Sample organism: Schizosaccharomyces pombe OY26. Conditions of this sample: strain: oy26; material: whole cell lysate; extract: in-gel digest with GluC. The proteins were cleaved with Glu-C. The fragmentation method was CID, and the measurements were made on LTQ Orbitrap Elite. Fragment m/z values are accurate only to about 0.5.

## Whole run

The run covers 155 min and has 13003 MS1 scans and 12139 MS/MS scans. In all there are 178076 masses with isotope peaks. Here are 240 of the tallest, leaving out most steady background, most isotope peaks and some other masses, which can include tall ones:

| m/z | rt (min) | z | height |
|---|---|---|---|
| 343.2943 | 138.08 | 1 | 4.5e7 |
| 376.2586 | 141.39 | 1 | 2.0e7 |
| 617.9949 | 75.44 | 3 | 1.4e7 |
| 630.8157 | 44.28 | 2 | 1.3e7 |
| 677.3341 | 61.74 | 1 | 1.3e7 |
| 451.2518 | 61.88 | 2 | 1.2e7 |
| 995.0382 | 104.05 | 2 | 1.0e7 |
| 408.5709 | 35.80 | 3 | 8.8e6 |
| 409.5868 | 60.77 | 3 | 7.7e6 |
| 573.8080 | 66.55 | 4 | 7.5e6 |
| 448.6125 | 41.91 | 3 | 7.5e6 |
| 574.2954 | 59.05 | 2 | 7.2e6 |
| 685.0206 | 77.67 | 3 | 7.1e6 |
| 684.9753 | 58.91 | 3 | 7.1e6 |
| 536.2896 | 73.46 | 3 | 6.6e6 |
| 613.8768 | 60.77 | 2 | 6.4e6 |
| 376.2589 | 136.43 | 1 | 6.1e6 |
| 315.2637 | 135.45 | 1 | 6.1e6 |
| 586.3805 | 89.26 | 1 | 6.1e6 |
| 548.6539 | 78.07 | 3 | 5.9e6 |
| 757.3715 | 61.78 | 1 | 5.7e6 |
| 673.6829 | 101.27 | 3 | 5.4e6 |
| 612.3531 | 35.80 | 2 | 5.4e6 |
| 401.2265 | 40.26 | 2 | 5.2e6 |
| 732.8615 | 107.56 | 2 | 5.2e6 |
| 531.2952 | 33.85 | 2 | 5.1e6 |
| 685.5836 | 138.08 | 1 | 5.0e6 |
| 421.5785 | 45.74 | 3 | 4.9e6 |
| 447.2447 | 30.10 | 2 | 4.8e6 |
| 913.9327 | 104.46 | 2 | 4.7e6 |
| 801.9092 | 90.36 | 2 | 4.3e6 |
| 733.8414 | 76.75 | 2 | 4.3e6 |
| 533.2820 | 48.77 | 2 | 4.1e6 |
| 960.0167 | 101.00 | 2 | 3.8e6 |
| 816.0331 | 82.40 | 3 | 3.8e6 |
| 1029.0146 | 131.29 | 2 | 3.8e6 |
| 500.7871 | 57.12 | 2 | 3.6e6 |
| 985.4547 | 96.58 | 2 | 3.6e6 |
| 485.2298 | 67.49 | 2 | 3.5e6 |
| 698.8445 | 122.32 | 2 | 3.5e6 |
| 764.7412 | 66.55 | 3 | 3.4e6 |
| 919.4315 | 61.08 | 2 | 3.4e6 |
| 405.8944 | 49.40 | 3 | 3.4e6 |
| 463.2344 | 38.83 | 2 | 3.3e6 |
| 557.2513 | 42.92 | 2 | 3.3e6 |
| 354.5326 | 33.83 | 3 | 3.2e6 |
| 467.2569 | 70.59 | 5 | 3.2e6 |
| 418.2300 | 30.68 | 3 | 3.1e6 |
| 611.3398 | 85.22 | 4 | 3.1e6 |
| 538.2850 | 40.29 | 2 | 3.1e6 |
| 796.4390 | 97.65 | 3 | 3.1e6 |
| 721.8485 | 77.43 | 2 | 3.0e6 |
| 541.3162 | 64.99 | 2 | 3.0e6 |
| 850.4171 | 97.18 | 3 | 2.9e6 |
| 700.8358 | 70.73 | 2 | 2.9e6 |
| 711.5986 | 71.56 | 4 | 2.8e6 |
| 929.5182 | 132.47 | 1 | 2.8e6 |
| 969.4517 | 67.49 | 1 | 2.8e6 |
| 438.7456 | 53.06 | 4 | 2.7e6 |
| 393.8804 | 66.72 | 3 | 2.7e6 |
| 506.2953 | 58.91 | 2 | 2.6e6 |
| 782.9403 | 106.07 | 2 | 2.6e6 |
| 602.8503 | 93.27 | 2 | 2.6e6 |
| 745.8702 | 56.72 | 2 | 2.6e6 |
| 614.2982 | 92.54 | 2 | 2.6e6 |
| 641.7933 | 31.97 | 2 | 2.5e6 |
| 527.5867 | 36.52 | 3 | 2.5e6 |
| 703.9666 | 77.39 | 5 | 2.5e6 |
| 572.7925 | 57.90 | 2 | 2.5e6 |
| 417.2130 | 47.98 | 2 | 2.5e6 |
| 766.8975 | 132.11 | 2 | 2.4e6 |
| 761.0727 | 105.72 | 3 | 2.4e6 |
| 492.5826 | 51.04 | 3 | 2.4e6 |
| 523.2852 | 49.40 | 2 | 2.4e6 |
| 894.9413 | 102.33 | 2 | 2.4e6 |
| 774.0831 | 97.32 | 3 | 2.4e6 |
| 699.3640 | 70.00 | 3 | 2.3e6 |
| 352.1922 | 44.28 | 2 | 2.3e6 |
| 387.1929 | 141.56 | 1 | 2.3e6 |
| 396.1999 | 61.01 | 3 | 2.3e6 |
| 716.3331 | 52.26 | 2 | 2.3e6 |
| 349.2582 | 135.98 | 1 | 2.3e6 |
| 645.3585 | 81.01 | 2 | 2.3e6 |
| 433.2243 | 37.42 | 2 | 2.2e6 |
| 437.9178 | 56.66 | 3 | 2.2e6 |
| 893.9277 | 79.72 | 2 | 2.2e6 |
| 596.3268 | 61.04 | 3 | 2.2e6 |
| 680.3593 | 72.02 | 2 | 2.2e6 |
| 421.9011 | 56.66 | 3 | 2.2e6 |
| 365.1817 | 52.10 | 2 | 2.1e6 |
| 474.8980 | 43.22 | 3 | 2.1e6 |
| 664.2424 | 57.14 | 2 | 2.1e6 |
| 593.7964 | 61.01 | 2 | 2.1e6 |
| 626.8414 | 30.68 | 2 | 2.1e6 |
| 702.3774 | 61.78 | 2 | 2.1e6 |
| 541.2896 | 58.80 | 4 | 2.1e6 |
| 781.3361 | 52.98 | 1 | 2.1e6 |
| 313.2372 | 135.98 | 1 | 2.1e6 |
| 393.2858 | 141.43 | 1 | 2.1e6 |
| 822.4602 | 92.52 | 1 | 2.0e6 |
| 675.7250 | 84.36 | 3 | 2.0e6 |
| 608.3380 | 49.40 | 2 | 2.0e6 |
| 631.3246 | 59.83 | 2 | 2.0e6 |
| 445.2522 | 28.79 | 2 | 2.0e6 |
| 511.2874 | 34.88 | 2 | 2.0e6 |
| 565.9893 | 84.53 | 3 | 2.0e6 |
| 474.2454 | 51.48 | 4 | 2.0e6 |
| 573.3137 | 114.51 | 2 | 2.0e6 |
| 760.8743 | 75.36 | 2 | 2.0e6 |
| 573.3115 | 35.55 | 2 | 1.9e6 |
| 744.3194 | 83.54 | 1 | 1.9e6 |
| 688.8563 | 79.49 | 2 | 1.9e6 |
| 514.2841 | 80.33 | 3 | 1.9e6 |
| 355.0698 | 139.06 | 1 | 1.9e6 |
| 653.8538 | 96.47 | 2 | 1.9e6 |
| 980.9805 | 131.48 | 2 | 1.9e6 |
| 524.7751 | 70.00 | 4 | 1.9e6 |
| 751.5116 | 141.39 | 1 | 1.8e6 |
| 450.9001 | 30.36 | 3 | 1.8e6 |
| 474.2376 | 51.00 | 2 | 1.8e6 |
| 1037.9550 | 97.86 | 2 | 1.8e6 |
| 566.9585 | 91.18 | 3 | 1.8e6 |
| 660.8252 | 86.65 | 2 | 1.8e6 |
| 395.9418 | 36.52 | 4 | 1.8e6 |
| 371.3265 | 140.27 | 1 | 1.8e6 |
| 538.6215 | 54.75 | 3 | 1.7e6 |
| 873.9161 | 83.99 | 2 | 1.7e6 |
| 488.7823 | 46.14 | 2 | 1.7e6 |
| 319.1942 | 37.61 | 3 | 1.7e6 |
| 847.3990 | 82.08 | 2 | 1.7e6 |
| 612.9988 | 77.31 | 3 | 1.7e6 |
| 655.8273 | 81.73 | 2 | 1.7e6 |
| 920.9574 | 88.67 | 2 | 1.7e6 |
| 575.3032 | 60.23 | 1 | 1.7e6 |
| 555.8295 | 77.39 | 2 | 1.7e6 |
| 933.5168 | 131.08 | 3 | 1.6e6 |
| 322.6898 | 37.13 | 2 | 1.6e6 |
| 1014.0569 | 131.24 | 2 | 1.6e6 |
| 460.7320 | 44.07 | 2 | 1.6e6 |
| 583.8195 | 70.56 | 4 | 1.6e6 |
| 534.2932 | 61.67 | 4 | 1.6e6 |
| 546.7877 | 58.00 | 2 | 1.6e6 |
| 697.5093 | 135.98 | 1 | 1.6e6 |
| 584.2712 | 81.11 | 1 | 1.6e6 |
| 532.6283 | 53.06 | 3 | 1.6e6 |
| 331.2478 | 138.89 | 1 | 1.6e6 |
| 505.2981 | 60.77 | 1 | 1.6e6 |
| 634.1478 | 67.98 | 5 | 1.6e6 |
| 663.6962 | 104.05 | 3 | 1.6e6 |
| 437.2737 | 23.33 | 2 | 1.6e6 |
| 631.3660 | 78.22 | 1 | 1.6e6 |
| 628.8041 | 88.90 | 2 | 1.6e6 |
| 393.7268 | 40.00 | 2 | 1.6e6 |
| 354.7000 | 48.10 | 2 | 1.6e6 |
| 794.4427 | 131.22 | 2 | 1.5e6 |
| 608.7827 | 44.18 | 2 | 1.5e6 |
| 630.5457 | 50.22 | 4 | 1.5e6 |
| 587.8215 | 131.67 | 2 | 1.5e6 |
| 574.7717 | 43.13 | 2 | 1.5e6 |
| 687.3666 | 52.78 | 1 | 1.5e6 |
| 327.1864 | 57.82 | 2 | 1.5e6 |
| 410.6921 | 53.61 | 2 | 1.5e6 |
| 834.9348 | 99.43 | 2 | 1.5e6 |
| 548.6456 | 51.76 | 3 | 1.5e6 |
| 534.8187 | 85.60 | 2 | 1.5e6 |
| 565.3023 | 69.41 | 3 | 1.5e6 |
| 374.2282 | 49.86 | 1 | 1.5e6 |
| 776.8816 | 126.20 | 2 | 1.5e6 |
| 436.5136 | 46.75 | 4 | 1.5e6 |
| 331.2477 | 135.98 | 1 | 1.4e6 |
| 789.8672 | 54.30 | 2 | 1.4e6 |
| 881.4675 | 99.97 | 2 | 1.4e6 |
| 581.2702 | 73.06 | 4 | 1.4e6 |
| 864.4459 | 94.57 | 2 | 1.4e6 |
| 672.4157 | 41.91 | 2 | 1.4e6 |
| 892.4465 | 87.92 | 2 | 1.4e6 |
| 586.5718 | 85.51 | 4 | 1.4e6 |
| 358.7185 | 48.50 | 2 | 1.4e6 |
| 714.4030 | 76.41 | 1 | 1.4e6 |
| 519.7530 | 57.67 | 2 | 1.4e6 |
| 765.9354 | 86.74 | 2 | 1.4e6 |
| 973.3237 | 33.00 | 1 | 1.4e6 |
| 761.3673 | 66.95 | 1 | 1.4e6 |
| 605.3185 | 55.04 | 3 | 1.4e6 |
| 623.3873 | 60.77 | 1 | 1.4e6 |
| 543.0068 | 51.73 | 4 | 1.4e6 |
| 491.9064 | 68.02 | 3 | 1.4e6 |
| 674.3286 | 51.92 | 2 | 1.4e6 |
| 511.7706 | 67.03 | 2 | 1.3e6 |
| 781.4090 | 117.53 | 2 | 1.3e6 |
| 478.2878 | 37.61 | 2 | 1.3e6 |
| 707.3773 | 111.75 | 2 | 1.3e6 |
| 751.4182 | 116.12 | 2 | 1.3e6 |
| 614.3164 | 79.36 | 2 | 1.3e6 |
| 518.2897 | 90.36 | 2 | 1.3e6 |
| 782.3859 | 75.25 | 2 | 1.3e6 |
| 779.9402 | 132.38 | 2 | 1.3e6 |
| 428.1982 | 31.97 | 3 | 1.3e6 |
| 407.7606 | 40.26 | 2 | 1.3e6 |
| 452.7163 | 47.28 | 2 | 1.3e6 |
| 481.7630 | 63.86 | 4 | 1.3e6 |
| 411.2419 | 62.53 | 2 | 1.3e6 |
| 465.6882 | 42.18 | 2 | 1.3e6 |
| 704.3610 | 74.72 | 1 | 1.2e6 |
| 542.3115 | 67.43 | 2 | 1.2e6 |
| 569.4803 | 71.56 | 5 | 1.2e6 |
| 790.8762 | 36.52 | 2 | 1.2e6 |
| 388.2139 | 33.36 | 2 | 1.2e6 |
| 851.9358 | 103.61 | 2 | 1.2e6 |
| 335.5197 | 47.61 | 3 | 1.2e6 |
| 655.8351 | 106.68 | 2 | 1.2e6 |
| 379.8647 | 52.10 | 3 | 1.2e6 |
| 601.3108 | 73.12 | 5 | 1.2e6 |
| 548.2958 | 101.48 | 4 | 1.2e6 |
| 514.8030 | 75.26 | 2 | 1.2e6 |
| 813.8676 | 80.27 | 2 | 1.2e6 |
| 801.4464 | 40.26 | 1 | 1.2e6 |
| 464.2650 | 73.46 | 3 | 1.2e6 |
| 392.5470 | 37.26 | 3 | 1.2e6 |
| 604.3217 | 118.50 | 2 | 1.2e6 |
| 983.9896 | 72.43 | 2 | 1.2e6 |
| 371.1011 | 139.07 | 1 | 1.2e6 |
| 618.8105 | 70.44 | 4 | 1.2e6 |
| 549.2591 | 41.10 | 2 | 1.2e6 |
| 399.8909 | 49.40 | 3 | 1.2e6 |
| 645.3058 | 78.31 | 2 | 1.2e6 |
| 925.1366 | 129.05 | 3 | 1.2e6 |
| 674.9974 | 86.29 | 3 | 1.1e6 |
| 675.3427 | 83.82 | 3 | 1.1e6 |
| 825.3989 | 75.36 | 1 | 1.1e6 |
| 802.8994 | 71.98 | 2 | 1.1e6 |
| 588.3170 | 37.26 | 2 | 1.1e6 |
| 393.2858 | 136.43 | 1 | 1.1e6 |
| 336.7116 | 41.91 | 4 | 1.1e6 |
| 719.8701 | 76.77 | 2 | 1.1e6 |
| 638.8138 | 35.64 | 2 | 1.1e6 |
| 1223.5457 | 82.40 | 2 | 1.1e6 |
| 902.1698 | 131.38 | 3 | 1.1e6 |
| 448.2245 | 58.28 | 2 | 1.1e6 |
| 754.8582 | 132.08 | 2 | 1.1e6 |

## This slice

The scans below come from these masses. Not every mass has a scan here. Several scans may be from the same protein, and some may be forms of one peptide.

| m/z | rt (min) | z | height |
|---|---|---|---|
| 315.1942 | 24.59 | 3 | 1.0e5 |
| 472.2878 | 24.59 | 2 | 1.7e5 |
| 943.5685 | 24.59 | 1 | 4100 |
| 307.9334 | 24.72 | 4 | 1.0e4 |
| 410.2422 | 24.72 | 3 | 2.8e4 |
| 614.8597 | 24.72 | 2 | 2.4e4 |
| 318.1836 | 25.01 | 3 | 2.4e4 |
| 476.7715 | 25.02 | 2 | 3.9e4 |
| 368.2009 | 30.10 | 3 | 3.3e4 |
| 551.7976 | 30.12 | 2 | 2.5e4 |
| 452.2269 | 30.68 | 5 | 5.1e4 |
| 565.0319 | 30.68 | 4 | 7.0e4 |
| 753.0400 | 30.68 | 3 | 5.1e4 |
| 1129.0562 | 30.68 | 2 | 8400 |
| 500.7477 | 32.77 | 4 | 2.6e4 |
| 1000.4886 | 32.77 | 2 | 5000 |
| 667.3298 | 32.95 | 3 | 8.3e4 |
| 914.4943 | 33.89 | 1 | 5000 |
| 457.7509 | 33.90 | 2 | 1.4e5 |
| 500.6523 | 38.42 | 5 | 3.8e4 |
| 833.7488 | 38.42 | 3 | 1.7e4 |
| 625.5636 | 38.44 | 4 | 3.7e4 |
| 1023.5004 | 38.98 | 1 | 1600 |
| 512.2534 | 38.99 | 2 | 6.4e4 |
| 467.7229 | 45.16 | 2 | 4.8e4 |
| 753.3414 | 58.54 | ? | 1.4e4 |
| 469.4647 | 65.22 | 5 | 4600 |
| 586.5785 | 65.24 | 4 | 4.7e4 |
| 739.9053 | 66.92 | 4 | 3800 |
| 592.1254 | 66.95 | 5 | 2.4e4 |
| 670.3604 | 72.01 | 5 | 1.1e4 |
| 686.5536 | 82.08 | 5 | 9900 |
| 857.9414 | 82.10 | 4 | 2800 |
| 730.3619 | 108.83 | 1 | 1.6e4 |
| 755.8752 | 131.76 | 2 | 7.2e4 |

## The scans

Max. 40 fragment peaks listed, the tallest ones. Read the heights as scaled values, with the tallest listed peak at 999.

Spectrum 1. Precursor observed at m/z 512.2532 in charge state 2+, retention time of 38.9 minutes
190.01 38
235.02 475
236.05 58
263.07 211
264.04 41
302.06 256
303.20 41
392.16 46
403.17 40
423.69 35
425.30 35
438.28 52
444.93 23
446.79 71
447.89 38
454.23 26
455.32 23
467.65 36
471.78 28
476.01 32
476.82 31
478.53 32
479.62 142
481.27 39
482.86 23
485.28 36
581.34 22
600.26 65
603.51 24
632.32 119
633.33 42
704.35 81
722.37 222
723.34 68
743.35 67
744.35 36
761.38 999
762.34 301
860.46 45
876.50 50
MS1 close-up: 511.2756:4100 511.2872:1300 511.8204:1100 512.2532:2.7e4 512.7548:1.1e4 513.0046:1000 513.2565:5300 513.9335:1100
Candidate sequences:
* YVEKTTPGE	0.99
From: Valine--tRNA ligase (vas2, O75005)
Annotation: 302.06: y3, 403.17: y4, 632.32: y6, 761.38: y7, 860.46: y8, 263.07: b2, 392.16: b3, 722.37: b6, 876.50: b8, 743.35: y7-H2O, 704.35: b6-H2O, 235.02: a2, 633.33: y6 M+1, 723.34: b6 M+1, 762.34: y7 M+1

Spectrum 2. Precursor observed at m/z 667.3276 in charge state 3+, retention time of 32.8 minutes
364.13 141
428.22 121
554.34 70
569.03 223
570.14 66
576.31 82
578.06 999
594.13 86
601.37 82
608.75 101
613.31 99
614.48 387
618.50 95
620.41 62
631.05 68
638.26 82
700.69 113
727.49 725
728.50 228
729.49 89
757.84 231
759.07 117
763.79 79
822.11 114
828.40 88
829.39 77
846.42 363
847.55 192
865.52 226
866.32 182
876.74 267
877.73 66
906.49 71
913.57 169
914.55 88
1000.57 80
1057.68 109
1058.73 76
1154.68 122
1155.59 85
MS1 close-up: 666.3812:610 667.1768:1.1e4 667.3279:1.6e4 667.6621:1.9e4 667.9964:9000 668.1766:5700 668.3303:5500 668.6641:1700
Candidate sequences:
* AAQSKDSSAPGSGEPRPKTE	0.99
From: Valine--tRNA ligase (vas2, O75005)
Annotation: 727.49: y6, 913.57: y8, 1057.68: y10, 1154.68: y11, 578.06: y11^2+, 700.69: y14^2+, 757.84: y15^2+, 822.11: y16^2+, 865.52: y17^2+, 620.41: y18^3+, 601.37: b6, 846.42: b9, 763.79: b16^2+, 876.74: b18^2+, 618.50: b19^3+, 569.03: y11-H2O^2+, 828.40: b9-H2O, 613.31: y12^2+ or y5-NH3, 1000.57: y9 or b11, 728.50: y6 M+1, 847.55: b9 M+1, 914.55: y8 M+1, 1058.73: y10 M+1, 1155.59: y11 M+1

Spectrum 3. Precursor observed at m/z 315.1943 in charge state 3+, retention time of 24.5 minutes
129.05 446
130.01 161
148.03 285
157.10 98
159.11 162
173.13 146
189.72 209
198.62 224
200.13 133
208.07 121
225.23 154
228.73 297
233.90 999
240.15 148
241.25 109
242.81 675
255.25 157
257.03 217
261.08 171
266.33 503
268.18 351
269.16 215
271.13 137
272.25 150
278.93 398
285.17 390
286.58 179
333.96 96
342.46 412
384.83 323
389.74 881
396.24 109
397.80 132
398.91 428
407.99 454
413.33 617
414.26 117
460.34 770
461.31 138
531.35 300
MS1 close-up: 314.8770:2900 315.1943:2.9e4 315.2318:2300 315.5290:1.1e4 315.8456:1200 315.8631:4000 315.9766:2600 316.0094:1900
Candidate sequences:
* RQKAAKLE	0.99
From: Valine--tRNA ligase (vas2, O75005)
Annotation: 148.03: y1, 261.08: y2, 460.34: y4, 531.35: y5, 266.33: y5^2+, 285.17: b2, 413.33: b3, 242.81: b4^2+, 342.46: b6^2+, 398.91: b7^2+, 268.18: b2-NH3, 396.24: b3-NH3, 129.05: a1, 414.26: b3 M+1, 461.31: y4 M+1

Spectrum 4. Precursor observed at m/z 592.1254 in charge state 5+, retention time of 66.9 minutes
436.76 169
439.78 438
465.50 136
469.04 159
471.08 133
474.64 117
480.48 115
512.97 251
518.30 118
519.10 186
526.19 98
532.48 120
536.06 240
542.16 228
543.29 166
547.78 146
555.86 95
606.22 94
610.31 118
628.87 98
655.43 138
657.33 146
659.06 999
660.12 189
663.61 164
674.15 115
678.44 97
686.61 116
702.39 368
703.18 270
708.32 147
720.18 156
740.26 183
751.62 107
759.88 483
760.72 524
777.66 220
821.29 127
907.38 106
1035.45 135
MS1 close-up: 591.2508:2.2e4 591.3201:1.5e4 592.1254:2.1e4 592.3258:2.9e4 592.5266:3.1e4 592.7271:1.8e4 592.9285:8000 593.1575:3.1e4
Candidate sequences:
* KTTPGEKKVLQDLDSPALKSYNPKAVE	0.90
From: Valine--tRNA ligase (vas2, O75005)
Annotation: 657.33: y6, 907.38: y8, 1035.45: y9, 659.06: y12^2+, 702.39: y13^2+, 759.88: y14^2+, 720.18: b13^2+, 777.66: b14^2+, 821.29: b15^2+, 663.61: b12^2+ or y18^3+

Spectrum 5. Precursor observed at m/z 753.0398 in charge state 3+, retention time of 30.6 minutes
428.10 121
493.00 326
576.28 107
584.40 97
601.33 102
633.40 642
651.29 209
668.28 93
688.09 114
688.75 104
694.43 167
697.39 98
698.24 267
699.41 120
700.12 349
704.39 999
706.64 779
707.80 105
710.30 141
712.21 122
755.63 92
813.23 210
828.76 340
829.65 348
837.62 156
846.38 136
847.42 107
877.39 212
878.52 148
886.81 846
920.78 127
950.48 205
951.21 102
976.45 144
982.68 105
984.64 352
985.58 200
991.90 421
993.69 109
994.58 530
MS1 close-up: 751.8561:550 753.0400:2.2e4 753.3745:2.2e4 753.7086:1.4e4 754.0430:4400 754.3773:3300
Compared with scan 2, the neutral mass is about 257.14 Da heavier. Shared peaks include that scan's b6 and b9. Moved by the same mass, divided by the ion's charge: that scan's b19^3+ to 704.39 (b21^3+ here), y6 to 984.64 (y8 here), y11^2+ to 706.64 (y13^2+ here), y15^2+ to 886.81 (y17^2+ here), y16^2+ to 950.48 (y18^2+ here).
Candidate sequences:
* AAQSKDSSAPGSGEPRPKTEKE	0.90
From: Valine--tRNA ligase (vas2, O75005)
Annotation: 984.64: y8, 493.00: y8^2+, 706.64: y13^2+, 828.76: y16^2+, 886.81: y17^2+, 950.48: y18^2+, 601.33: b6, 846.38: b9, 991.90: b20^2+, 704.39: b21^3+, 985.58: y8 M+1

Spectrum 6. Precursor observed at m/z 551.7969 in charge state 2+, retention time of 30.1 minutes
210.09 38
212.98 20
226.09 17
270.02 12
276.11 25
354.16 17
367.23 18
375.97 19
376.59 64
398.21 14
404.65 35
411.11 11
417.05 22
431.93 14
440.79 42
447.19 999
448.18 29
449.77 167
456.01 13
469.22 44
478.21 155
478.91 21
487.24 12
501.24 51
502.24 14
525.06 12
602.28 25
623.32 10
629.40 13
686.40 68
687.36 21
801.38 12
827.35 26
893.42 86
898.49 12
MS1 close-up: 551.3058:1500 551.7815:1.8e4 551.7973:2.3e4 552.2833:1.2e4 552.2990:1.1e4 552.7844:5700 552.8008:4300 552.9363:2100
Candidate sequences:
* FGPDGKPKKE	0.99
From: Valine--tRNA ligase (vas2, O75005)
Annotation: 276.11: y2, 501.24: y4, 686.40: y6, 449.77: y8^2+, 417.05: b4, 602.28: b6, 827.35: b8, 440.79: y8-H2O^2+, 478.21: y9^2+ or b9^2+, 502.24: y4 M+1, 687.36: y6 M+1

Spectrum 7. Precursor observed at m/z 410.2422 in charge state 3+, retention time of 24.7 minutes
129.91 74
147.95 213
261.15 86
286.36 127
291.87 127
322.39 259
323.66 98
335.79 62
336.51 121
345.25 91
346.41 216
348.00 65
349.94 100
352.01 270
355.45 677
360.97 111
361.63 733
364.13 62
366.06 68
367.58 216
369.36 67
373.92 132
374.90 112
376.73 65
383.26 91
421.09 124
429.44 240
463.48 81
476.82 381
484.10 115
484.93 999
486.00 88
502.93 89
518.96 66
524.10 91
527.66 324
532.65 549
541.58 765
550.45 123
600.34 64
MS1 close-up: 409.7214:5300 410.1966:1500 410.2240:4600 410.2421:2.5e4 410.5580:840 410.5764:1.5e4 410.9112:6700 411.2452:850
Against scan 3, the neutral mass is about 285.14 Da heavier. Recurring here: scan 3's y1 and y2. Shifted by that mass, divided by the ion's charge: scan 3's b6^2+ to 484.93 (b8^2+ here), b7^2+ to 541.58 (b9^2+ here).
Candidate sequences:
* RERQKAAKLE	0.99
From: Valine--tRNA ligase (vas2, O75005)
Annotation: 147.95: y1, 261.15: y2, 349.94: b5^2+, 421.09: b7^2+, 484.93: b8^2+, 541.58: b9^2+, 361.63: b9^3+, 129.91: y1-H2O

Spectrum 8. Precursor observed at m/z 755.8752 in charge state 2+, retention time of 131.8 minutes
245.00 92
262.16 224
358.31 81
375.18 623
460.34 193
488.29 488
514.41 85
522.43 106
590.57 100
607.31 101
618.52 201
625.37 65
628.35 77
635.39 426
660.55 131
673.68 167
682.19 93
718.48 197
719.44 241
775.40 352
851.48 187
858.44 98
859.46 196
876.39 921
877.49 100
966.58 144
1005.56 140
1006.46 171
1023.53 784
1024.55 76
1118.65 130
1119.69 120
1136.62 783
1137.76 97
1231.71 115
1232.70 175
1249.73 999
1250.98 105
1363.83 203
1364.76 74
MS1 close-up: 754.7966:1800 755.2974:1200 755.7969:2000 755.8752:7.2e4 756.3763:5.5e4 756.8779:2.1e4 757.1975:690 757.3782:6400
Candidate sequences:
* FINIFTDDGLLNE	0.99
From: Valine--tRNA ligase (vas2, O75005)
Annotation: 262.16: y2, 660.55: y6, 775.40: y7, 876.39: y8, 1023.53: y9, 1136.62: y10, 635.39: b5, 851.48: b7, 966.58: b8, 1249.73: b11, 625.37: b11^2+, 858.44: y8-H2O, 859.46: y8-NH3, 618.52: b5-NH3, 718.48: b6-H2O, 719.44: b6-NH3, 1005.56: b9-H2O, 1118.65: b10-H2O, 1231.71: b11-H2O, 1232.70: b11-NH3, 460.34: a4, 607.31: a5, 358.31: b3-NH3 or y3-NH3, 375.18: y3 or b3, 488.29: y4 or b4, 1006.46: b9-NH3 or y9-NH3, 1363.83: y12 or b12, 877.49: y8 M+1, 1024.55: y9 M+1, 1137.76: y10 M+1

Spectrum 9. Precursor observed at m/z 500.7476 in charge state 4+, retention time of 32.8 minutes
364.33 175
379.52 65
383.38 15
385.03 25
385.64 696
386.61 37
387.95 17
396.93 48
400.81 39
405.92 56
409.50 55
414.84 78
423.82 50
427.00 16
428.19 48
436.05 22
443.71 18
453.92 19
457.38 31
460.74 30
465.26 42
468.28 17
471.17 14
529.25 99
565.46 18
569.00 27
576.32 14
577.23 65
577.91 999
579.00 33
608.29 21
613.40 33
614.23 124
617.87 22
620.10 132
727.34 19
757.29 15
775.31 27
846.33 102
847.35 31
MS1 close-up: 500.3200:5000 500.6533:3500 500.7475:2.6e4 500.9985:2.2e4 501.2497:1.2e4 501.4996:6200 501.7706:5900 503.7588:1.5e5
The same neutral mass as scan 2, in a different charge state and at about the same time. Recurring here: that scan's b9, y11^2+ and y18^3+.
Candidate sequences:
* AAQSKDSSAPGSGEPRPKTE	0.90
From: Valine--tRNA ligase (vas2, O75005)
Annotation: 364.33: y6^2+, 529.25: y10^2+, 577.91: y11^2+, 385.64: y11^3+, 620.10: y18^3+, 775.31: b8, 846.33: b9, 614.23: y18-H2O^3+, 847.35: b9 M+1

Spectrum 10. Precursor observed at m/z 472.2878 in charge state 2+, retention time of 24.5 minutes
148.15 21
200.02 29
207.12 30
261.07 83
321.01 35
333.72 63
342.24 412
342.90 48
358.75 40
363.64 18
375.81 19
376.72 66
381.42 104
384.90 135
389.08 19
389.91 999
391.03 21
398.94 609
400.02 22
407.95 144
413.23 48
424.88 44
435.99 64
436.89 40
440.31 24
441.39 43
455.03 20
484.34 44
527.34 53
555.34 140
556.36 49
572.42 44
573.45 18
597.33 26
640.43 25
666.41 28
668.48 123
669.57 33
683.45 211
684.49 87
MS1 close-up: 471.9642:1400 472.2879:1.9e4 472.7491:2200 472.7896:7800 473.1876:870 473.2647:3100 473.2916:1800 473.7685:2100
The same neutral mass as scan 3, in a different charge state and at about the same time. The peaks in common include scan 3's b3, b6^2+, b7^2+, y1 and y2.
Candidate sequences:
* RQKAAKLE	0.99
From: Valine--tRNA ligase (vas2, O75005)
Annotation: 148.15: y1, 261.07: y2, 413.23: b3, 484.34: b4, 555.34: b5, 683.45: b6, 342.24: b6^2+, 398.94: b7^2+, 666.41: b6-NH3, 389.91: b7-H2O^2+, 527.34: a5, 556.36: b5 M+1, 684.49: b6 M+1

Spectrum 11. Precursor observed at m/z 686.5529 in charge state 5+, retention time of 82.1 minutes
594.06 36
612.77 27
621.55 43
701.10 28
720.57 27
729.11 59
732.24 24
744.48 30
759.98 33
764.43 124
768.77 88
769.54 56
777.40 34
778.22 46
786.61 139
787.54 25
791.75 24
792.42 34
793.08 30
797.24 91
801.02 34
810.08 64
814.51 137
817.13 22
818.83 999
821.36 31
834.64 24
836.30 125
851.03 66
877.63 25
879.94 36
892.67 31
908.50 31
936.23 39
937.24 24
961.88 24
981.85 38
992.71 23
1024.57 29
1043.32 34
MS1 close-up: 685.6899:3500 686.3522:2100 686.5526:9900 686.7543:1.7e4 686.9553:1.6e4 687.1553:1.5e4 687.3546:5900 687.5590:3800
Candidate sequences:
* SASIQSLIKKC(cam)KTLSIVDNTFDSDKC(cam)VKNE	0.90
From: Valine--tRNA ligase (vas2, O75005)
Annotation: 777.40: y6, 786.61: y13^2+, 836.30: y14^2+, 814.51: b15-H2O^2+

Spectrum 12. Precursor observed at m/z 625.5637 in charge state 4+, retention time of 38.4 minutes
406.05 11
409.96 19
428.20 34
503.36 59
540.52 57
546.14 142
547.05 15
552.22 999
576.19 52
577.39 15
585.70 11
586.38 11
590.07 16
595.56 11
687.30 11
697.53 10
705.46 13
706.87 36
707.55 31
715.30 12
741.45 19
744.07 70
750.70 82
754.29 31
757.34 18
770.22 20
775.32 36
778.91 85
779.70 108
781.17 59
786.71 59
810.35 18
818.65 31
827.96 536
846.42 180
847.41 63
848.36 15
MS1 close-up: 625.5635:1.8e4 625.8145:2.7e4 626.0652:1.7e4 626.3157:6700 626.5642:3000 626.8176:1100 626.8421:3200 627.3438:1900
Compared with scan 9, this peptide measures about 499.26 Da heavier. Recurring here: that scan's b8 and b9. Moved by the same mass, divided by the ion's charge: scan 9's y10^2+ to 778.91 (y14^2+ here), y11^3+ to 552.22 (y15^3+ here).
Candidate sequences:
* AAQSKDSSAPGSGEPRPKTEKELE	0.90
From: Valine--tRNA ligase (vas2, O75005)
Annotation: 706.87: y12^2+, 750.70: y13^2+, 778.91: y14^2+, 552.22: y15^3+, 775.32: b8, 846.42: b9, 546.14: y15-H2O^3+, 847.41: b9 M+1

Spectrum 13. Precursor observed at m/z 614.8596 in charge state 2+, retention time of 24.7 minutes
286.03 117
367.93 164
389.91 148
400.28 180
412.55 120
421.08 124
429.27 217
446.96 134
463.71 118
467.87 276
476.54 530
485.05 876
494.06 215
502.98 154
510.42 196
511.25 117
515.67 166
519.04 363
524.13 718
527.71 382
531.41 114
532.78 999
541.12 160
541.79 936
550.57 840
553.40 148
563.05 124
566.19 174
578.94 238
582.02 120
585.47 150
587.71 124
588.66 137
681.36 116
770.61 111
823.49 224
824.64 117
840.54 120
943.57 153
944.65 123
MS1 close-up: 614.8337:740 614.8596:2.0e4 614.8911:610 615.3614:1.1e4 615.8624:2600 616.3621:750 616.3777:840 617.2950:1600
Candidate sequences:
* RERQKAAKLE	0.99
From: Valine--tRNA ligase (vas2, O75005)
Annotation: 531.41: y5, 943.57: y8, 286.03: b2, 840.54: b7, 485.05: b8^2+, 553.40: b4-NH3, 681.36: b5-NH3, 823.49: b7-NH3, 824.64: b7-NH3 M+1

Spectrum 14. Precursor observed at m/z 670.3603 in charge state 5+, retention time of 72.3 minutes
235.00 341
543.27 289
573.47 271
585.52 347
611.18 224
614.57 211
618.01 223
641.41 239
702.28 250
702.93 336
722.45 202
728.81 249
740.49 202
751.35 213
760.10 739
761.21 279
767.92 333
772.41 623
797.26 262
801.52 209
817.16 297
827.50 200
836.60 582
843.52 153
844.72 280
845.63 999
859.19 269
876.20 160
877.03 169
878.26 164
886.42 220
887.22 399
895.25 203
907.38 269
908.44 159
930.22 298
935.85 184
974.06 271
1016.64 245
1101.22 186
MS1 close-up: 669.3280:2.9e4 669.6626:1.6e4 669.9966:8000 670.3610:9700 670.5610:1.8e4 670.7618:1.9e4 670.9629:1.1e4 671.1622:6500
Compared with scan 4, this peptide measures about 391.17 Da heavier. Shared peaks include scan 4's y8 and y14^2+. Shifted by that mass, divided by the ion's charge: scan 4's b15^2+ to 1016.64 (b18^2+ here).
Candidate sequences:
* YVEKTTPGEKKVLQDLDSPALKSYNPKAVE	0.90
From: Valine--tRNA ligase (vas2, O75005)
Annotation: 543.27: y5, 907.38: y8, 760.10: y14^2+, 722.45: b6, 859.19: b15^2+, 1016.64: b18^2+, 235.00: a2, 801.52: b14^2+ or b7-H2O, 876.20: y24^3+ or b8, 908.44: y8 M+1

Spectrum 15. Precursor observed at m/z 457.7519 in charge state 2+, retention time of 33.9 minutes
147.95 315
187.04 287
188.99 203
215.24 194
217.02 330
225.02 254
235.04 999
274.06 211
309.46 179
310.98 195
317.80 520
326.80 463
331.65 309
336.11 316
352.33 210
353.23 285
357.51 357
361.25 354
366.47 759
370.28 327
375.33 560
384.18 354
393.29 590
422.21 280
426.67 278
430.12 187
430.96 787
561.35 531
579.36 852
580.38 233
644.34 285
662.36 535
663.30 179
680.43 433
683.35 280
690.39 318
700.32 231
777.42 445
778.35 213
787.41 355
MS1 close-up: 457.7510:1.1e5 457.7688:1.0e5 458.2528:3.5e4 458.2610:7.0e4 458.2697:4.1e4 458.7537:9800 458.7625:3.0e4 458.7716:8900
Candidate sequences:
* HSKLITSE	0.95
From: Valine--tRNA ligase (vas2, O75005)
Annotation: 147.95: y1, 235.04: y2, 336.11: y3, 690.39: y6, 777.42: y7, 225.02: b2, 353.23: b3, 579.36: b5, 680.43: b6, 561.35: b5-H2O, 662.36: b6-H2O, 580.38: b5 M+1, 663.30: b6-H2O M+1, 778.35: y7 M+1

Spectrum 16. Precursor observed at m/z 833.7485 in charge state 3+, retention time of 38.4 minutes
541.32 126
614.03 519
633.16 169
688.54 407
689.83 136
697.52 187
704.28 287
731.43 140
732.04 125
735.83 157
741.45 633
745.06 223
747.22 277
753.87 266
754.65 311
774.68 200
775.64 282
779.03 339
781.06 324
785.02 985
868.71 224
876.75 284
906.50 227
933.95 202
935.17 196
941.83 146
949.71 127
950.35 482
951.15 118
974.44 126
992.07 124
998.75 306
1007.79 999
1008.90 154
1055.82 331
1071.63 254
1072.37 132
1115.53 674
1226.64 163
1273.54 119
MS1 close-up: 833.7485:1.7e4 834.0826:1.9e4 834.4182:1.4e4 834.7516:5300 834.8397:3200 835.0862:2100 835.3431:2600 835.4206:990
Relative to scan 5, the neutral mass is about 242.13 Da heavier. Shifted by that mass, divided by the ion's charge: that scan's b21^3+ to 785.02 (b23^3+ here), y8 to 1226.64 (y10 here), y8^2+ to 614.03 (y10^2+ here), y17^2+ to 1007.79 (y19^2+ here), y18^2+ to 1071.63 (y20^2+ here).
Candidate sequences:
* AAQSKDSSAPGSGEPRPKTEKELE	0.90
From: Valine--tRNA ligase (vas2, O75005)
Annotation: 1226.64: y10, 614.03: y10^2+, 779.03: y14^2+, 906.50: y17^2+, 950.35: y18^2+, 1007.79: y19^2+, 1071.63: y20^2+, 1115.53: y21^2+, 688.54: b7, 775.64: b8, 1055.82: b21^2+, 785.02: b23^3+, 876.75: y7 or b18^2+

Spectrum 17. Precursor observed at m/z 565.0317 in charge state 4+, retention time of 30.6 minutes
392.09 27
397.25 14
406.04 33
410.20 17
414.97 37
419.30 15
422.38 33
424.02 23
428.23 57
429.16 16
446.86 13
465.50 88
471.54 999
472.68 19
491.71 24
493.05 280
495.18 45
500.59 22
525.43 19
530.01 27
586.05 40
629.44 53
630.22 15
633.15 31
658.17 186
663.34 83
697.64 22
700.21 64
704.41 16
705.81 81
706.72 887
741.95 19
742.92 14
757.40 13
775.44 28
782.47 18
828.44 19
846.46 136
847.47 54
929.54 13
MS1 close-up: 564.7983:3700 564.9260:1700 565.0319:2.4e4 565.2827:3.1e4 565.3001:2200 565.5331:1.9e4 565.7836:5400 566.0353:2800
The same neutral mass as scan 5, at another charge and at about the same time. Recurring here: that scan's b9, y8^2+ and y13^2+.
Candidate sequences:
* AAQSKDSSAPGSGEPRPKTEKE	0.90
From: Valine--tRNA ligase (vas2, O75005)
Annotation: 493.05: y8^2+, 629.44: y11^2+, 658.17: y12^2+, 706.72: y13^2+, 471.54: y13^3+, 663.34: y19^3+, 705.81: y20^3+, 775.44: b8, 846.46: b9, 465.50: y13-H2O^3+, 847.47: b9 M+1

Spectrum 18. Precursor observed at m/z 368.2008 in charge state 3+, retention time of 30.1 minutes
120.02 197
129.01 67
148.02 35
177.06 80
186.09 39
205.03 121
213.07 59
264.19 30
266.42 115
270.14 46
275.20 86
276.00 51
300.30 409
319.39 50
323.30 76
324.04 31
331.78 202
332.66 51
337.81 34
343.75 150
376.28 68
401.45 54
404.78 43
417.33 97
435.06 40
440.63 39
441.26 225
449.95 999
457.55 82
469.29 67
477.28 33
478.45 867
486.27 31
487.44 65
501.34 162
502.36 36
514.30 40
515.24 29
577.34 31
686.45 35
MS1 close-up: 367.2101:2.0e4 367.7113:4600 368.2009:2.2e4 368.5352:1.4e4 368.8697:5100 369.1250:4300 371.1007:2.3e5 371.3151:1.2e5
The same neutral mass as scan 6, in a different charge state and at about the same time. Shared peaks include that scan's b4, y4, y6 and y8^2+.
Candidate sequences:
* FGPDGKPKKE	0.99
From: Valine--tRNA ligase (vas2, O75005)
Annotation: 148.02: y1, 501.34: y4, 686.45: y6, 343.75: y6^2+, 401.45: y7^2+, 449.95: y8^2+, 300.30: y8^3+, 205.03: b2, 417.33: b4, 177.06: a2, 478.45: y9^2+ or b9^2+, 120.02: immonium F, 502.36: y4 M+1

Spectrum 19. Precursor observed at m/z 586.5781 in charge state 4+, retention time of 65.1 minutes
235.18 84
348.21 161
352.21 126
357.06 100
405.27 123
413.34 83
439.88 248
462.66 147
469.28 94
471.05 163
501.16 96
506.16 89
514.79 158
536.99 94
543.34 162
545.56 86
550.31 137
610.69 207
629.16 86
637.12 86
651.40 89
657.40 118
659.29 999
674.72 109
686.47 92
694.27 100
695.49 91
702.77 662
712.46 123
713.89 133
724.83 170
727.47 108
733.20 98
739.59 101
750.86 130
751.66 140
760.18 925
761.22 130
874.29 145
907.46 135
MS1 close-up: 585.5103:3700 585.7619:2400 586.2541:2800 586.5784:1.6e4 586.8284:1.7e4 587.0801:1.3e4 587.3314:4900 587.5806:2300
Compared with scan 4, the neutral mass is about 613.31 Da lighter. Shared peaks include that scan's y6, y8, y12^2+, y13^2+ and y14^2+. Shifted by that mass, divided by the ion's charge: scan 4's b13^2+ to 413.34 (b7^2+ here), b14^2+ to 471.05 (b8^2+ here).
Candidate sequences:
* KKVLQDLDSPALKSYNPKAVE	0.99
From: Valine--tRNA ligase (vas2, O75005)
Annotation: 543.34: y5, 657.40: y6, 907.46: y8, 610.69: y11^2+, 659.29: y12^2+, 439.88: y12^3+, 702.77: y13^2+, 760.18: y14^2+, 874.29: y16^2+, 469.28: b4, 235.18: b4^2+, 712.46: b6, 413.34: b7^2+, 471.05: b8^2+

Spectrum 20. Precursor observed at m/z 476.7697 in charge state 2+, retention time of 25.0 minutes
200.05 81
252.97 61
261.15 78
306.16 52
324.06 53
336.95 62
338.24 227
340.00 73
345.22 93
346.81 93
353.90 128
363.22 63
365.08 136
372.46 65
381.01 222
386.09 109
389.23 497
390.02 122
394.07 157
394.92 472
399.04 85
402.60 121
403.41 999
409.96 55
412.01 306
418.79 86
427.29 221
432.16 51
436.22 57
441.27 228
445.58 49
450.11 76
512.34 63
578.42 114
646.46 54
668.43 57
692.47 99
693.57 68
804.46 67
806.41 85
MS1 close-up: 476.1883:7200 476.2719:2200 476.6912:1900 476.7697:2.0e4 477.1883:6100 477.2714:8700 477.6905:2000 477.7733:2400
Candidate sequences:
* VGKRHNLE	0.99
From: Valine--tRNA ligase (vas2, O75005)
Annotation: 261.15: y2, 512.34: y4, 668.43: y5, 399.04: y6^2+, 427.29: y7^2+, 441.27: b4, 578.42: b5, 692.47: b6, 346.81: b6^2+, 403.41: b7^2+

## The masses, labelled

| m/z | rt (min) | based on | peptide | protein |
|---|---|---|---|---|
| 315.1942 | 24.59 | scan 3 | RQKAAKLE | vas2 |
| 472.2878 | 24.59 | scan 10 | RQKAAKLE | vas2 |
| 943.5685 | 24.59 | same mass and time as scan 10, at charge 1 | RQKAAKLE | vas2 |
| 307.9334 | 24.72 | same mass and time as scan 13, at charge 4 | RERQKAAKLE | vas2 |
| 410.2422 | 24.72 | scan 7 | RERQKAAKLE | vas2 |
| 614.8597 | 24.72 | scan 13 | RERQKAAKLE | vas2 |
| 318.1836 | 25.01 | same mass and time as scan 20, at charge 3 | VGKRHNLE | vas2 |
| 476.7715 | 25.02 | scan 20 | VGKRHNLE | vas2 |
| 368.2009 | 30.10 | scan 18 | FGPDGKPKKE | vas2 |
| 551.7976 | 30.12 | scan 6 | FGPDGKPKKE | vas2 |
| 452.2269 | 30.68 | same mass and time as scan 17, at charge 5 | AAQSKDSSAPGSGEPRPKTEKE | vas2 |
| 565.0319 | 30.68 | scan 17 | AAQSKDSSAPGSGEPRPKTEKE | vas2 |
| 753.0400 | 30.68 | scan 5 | AAQSKDSSAPGSGEPRPKTEKE | vas2 |
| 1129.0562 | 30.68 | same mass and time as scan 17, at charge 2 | AAQSKDSSAPGSGEPRPKTEKE | vas2 |
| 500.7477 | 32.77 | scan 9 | AAQSKDSSAPGSGEPRPKTE | vas2 |
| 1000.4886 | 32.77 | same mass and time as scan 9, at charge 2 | AAQSKDSSAPGSGEPRPKTE | vas2 |
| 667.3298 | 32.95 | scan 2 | AAQSKDSSAPGSGEPRPKTE | vas2 |
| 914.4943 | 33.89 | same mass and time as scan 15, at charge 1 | HSKLITSE | vas2 |
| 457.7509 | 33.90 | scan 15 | HSKLITSE | vas2 |
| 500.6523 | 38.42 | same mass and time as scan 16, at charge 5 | AAQSKDSSAPGSGEPRPKTEKELE | vas2 |
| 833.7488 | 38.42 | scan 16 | AAQSKDSSAPGSGEPRPKTEKELE | vas2 |
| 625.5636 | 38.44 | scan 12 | AAQSKDSSAPGSGEPRPKTEKELE | vas2 |
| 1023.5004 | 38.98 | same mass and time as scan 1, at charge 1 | YVEKTTPGE | vas2 |
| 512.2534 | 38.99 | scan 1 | YVEKTTPGE | vas2 |
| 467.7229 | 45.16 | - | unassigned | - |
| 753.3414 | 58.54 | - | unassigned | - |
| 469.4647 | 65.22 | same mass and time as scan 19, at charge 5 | KKVLQDLDSPALKSYNPKAVE | vas2 |
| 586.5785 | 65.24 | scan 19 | KKVLQDLDSPALKSYNPKAVE | vas2 |
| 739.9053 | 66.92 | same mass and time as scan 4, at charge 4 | KTTPGEKKVLQDLDSPALKSYNPKAVE | vas2 |
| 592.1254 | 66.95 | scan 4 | KTTPGEKKVLQDLDSPALKSYNPKAVE | vas2 |
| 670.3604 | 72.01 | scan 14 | YVEKTTPGEKKVLQDLDSPALKSYNPKAVE | vas2 |
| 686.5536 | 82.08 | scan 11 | SASIQSLIKKC(cam)KTLSIVDNTFDSDKC(cam)VKNE | vas2 |
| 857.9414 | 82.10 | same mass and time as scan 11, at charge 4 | SASIQSLIKKC(cam)KTLSIVDNTFDSDKC(cam)VKNE | vas2 |
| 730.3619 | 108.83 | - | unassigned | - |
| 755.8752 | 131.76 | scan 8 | FINIFTDDGLLNE | vas2 |

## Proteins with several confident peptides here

- Scans 1, 2, 3, 4, 5, 6, 7, 8, 9, 10, 11, 12, 13, 14, 15, 16, 17, 18, 19 and 20: 14 peptides of Valine--tRNA ligase (vas2, O75005). These scans cover residues 8-41, 74-103, 120-129, 397-417 and 930-967 of its 980 residues.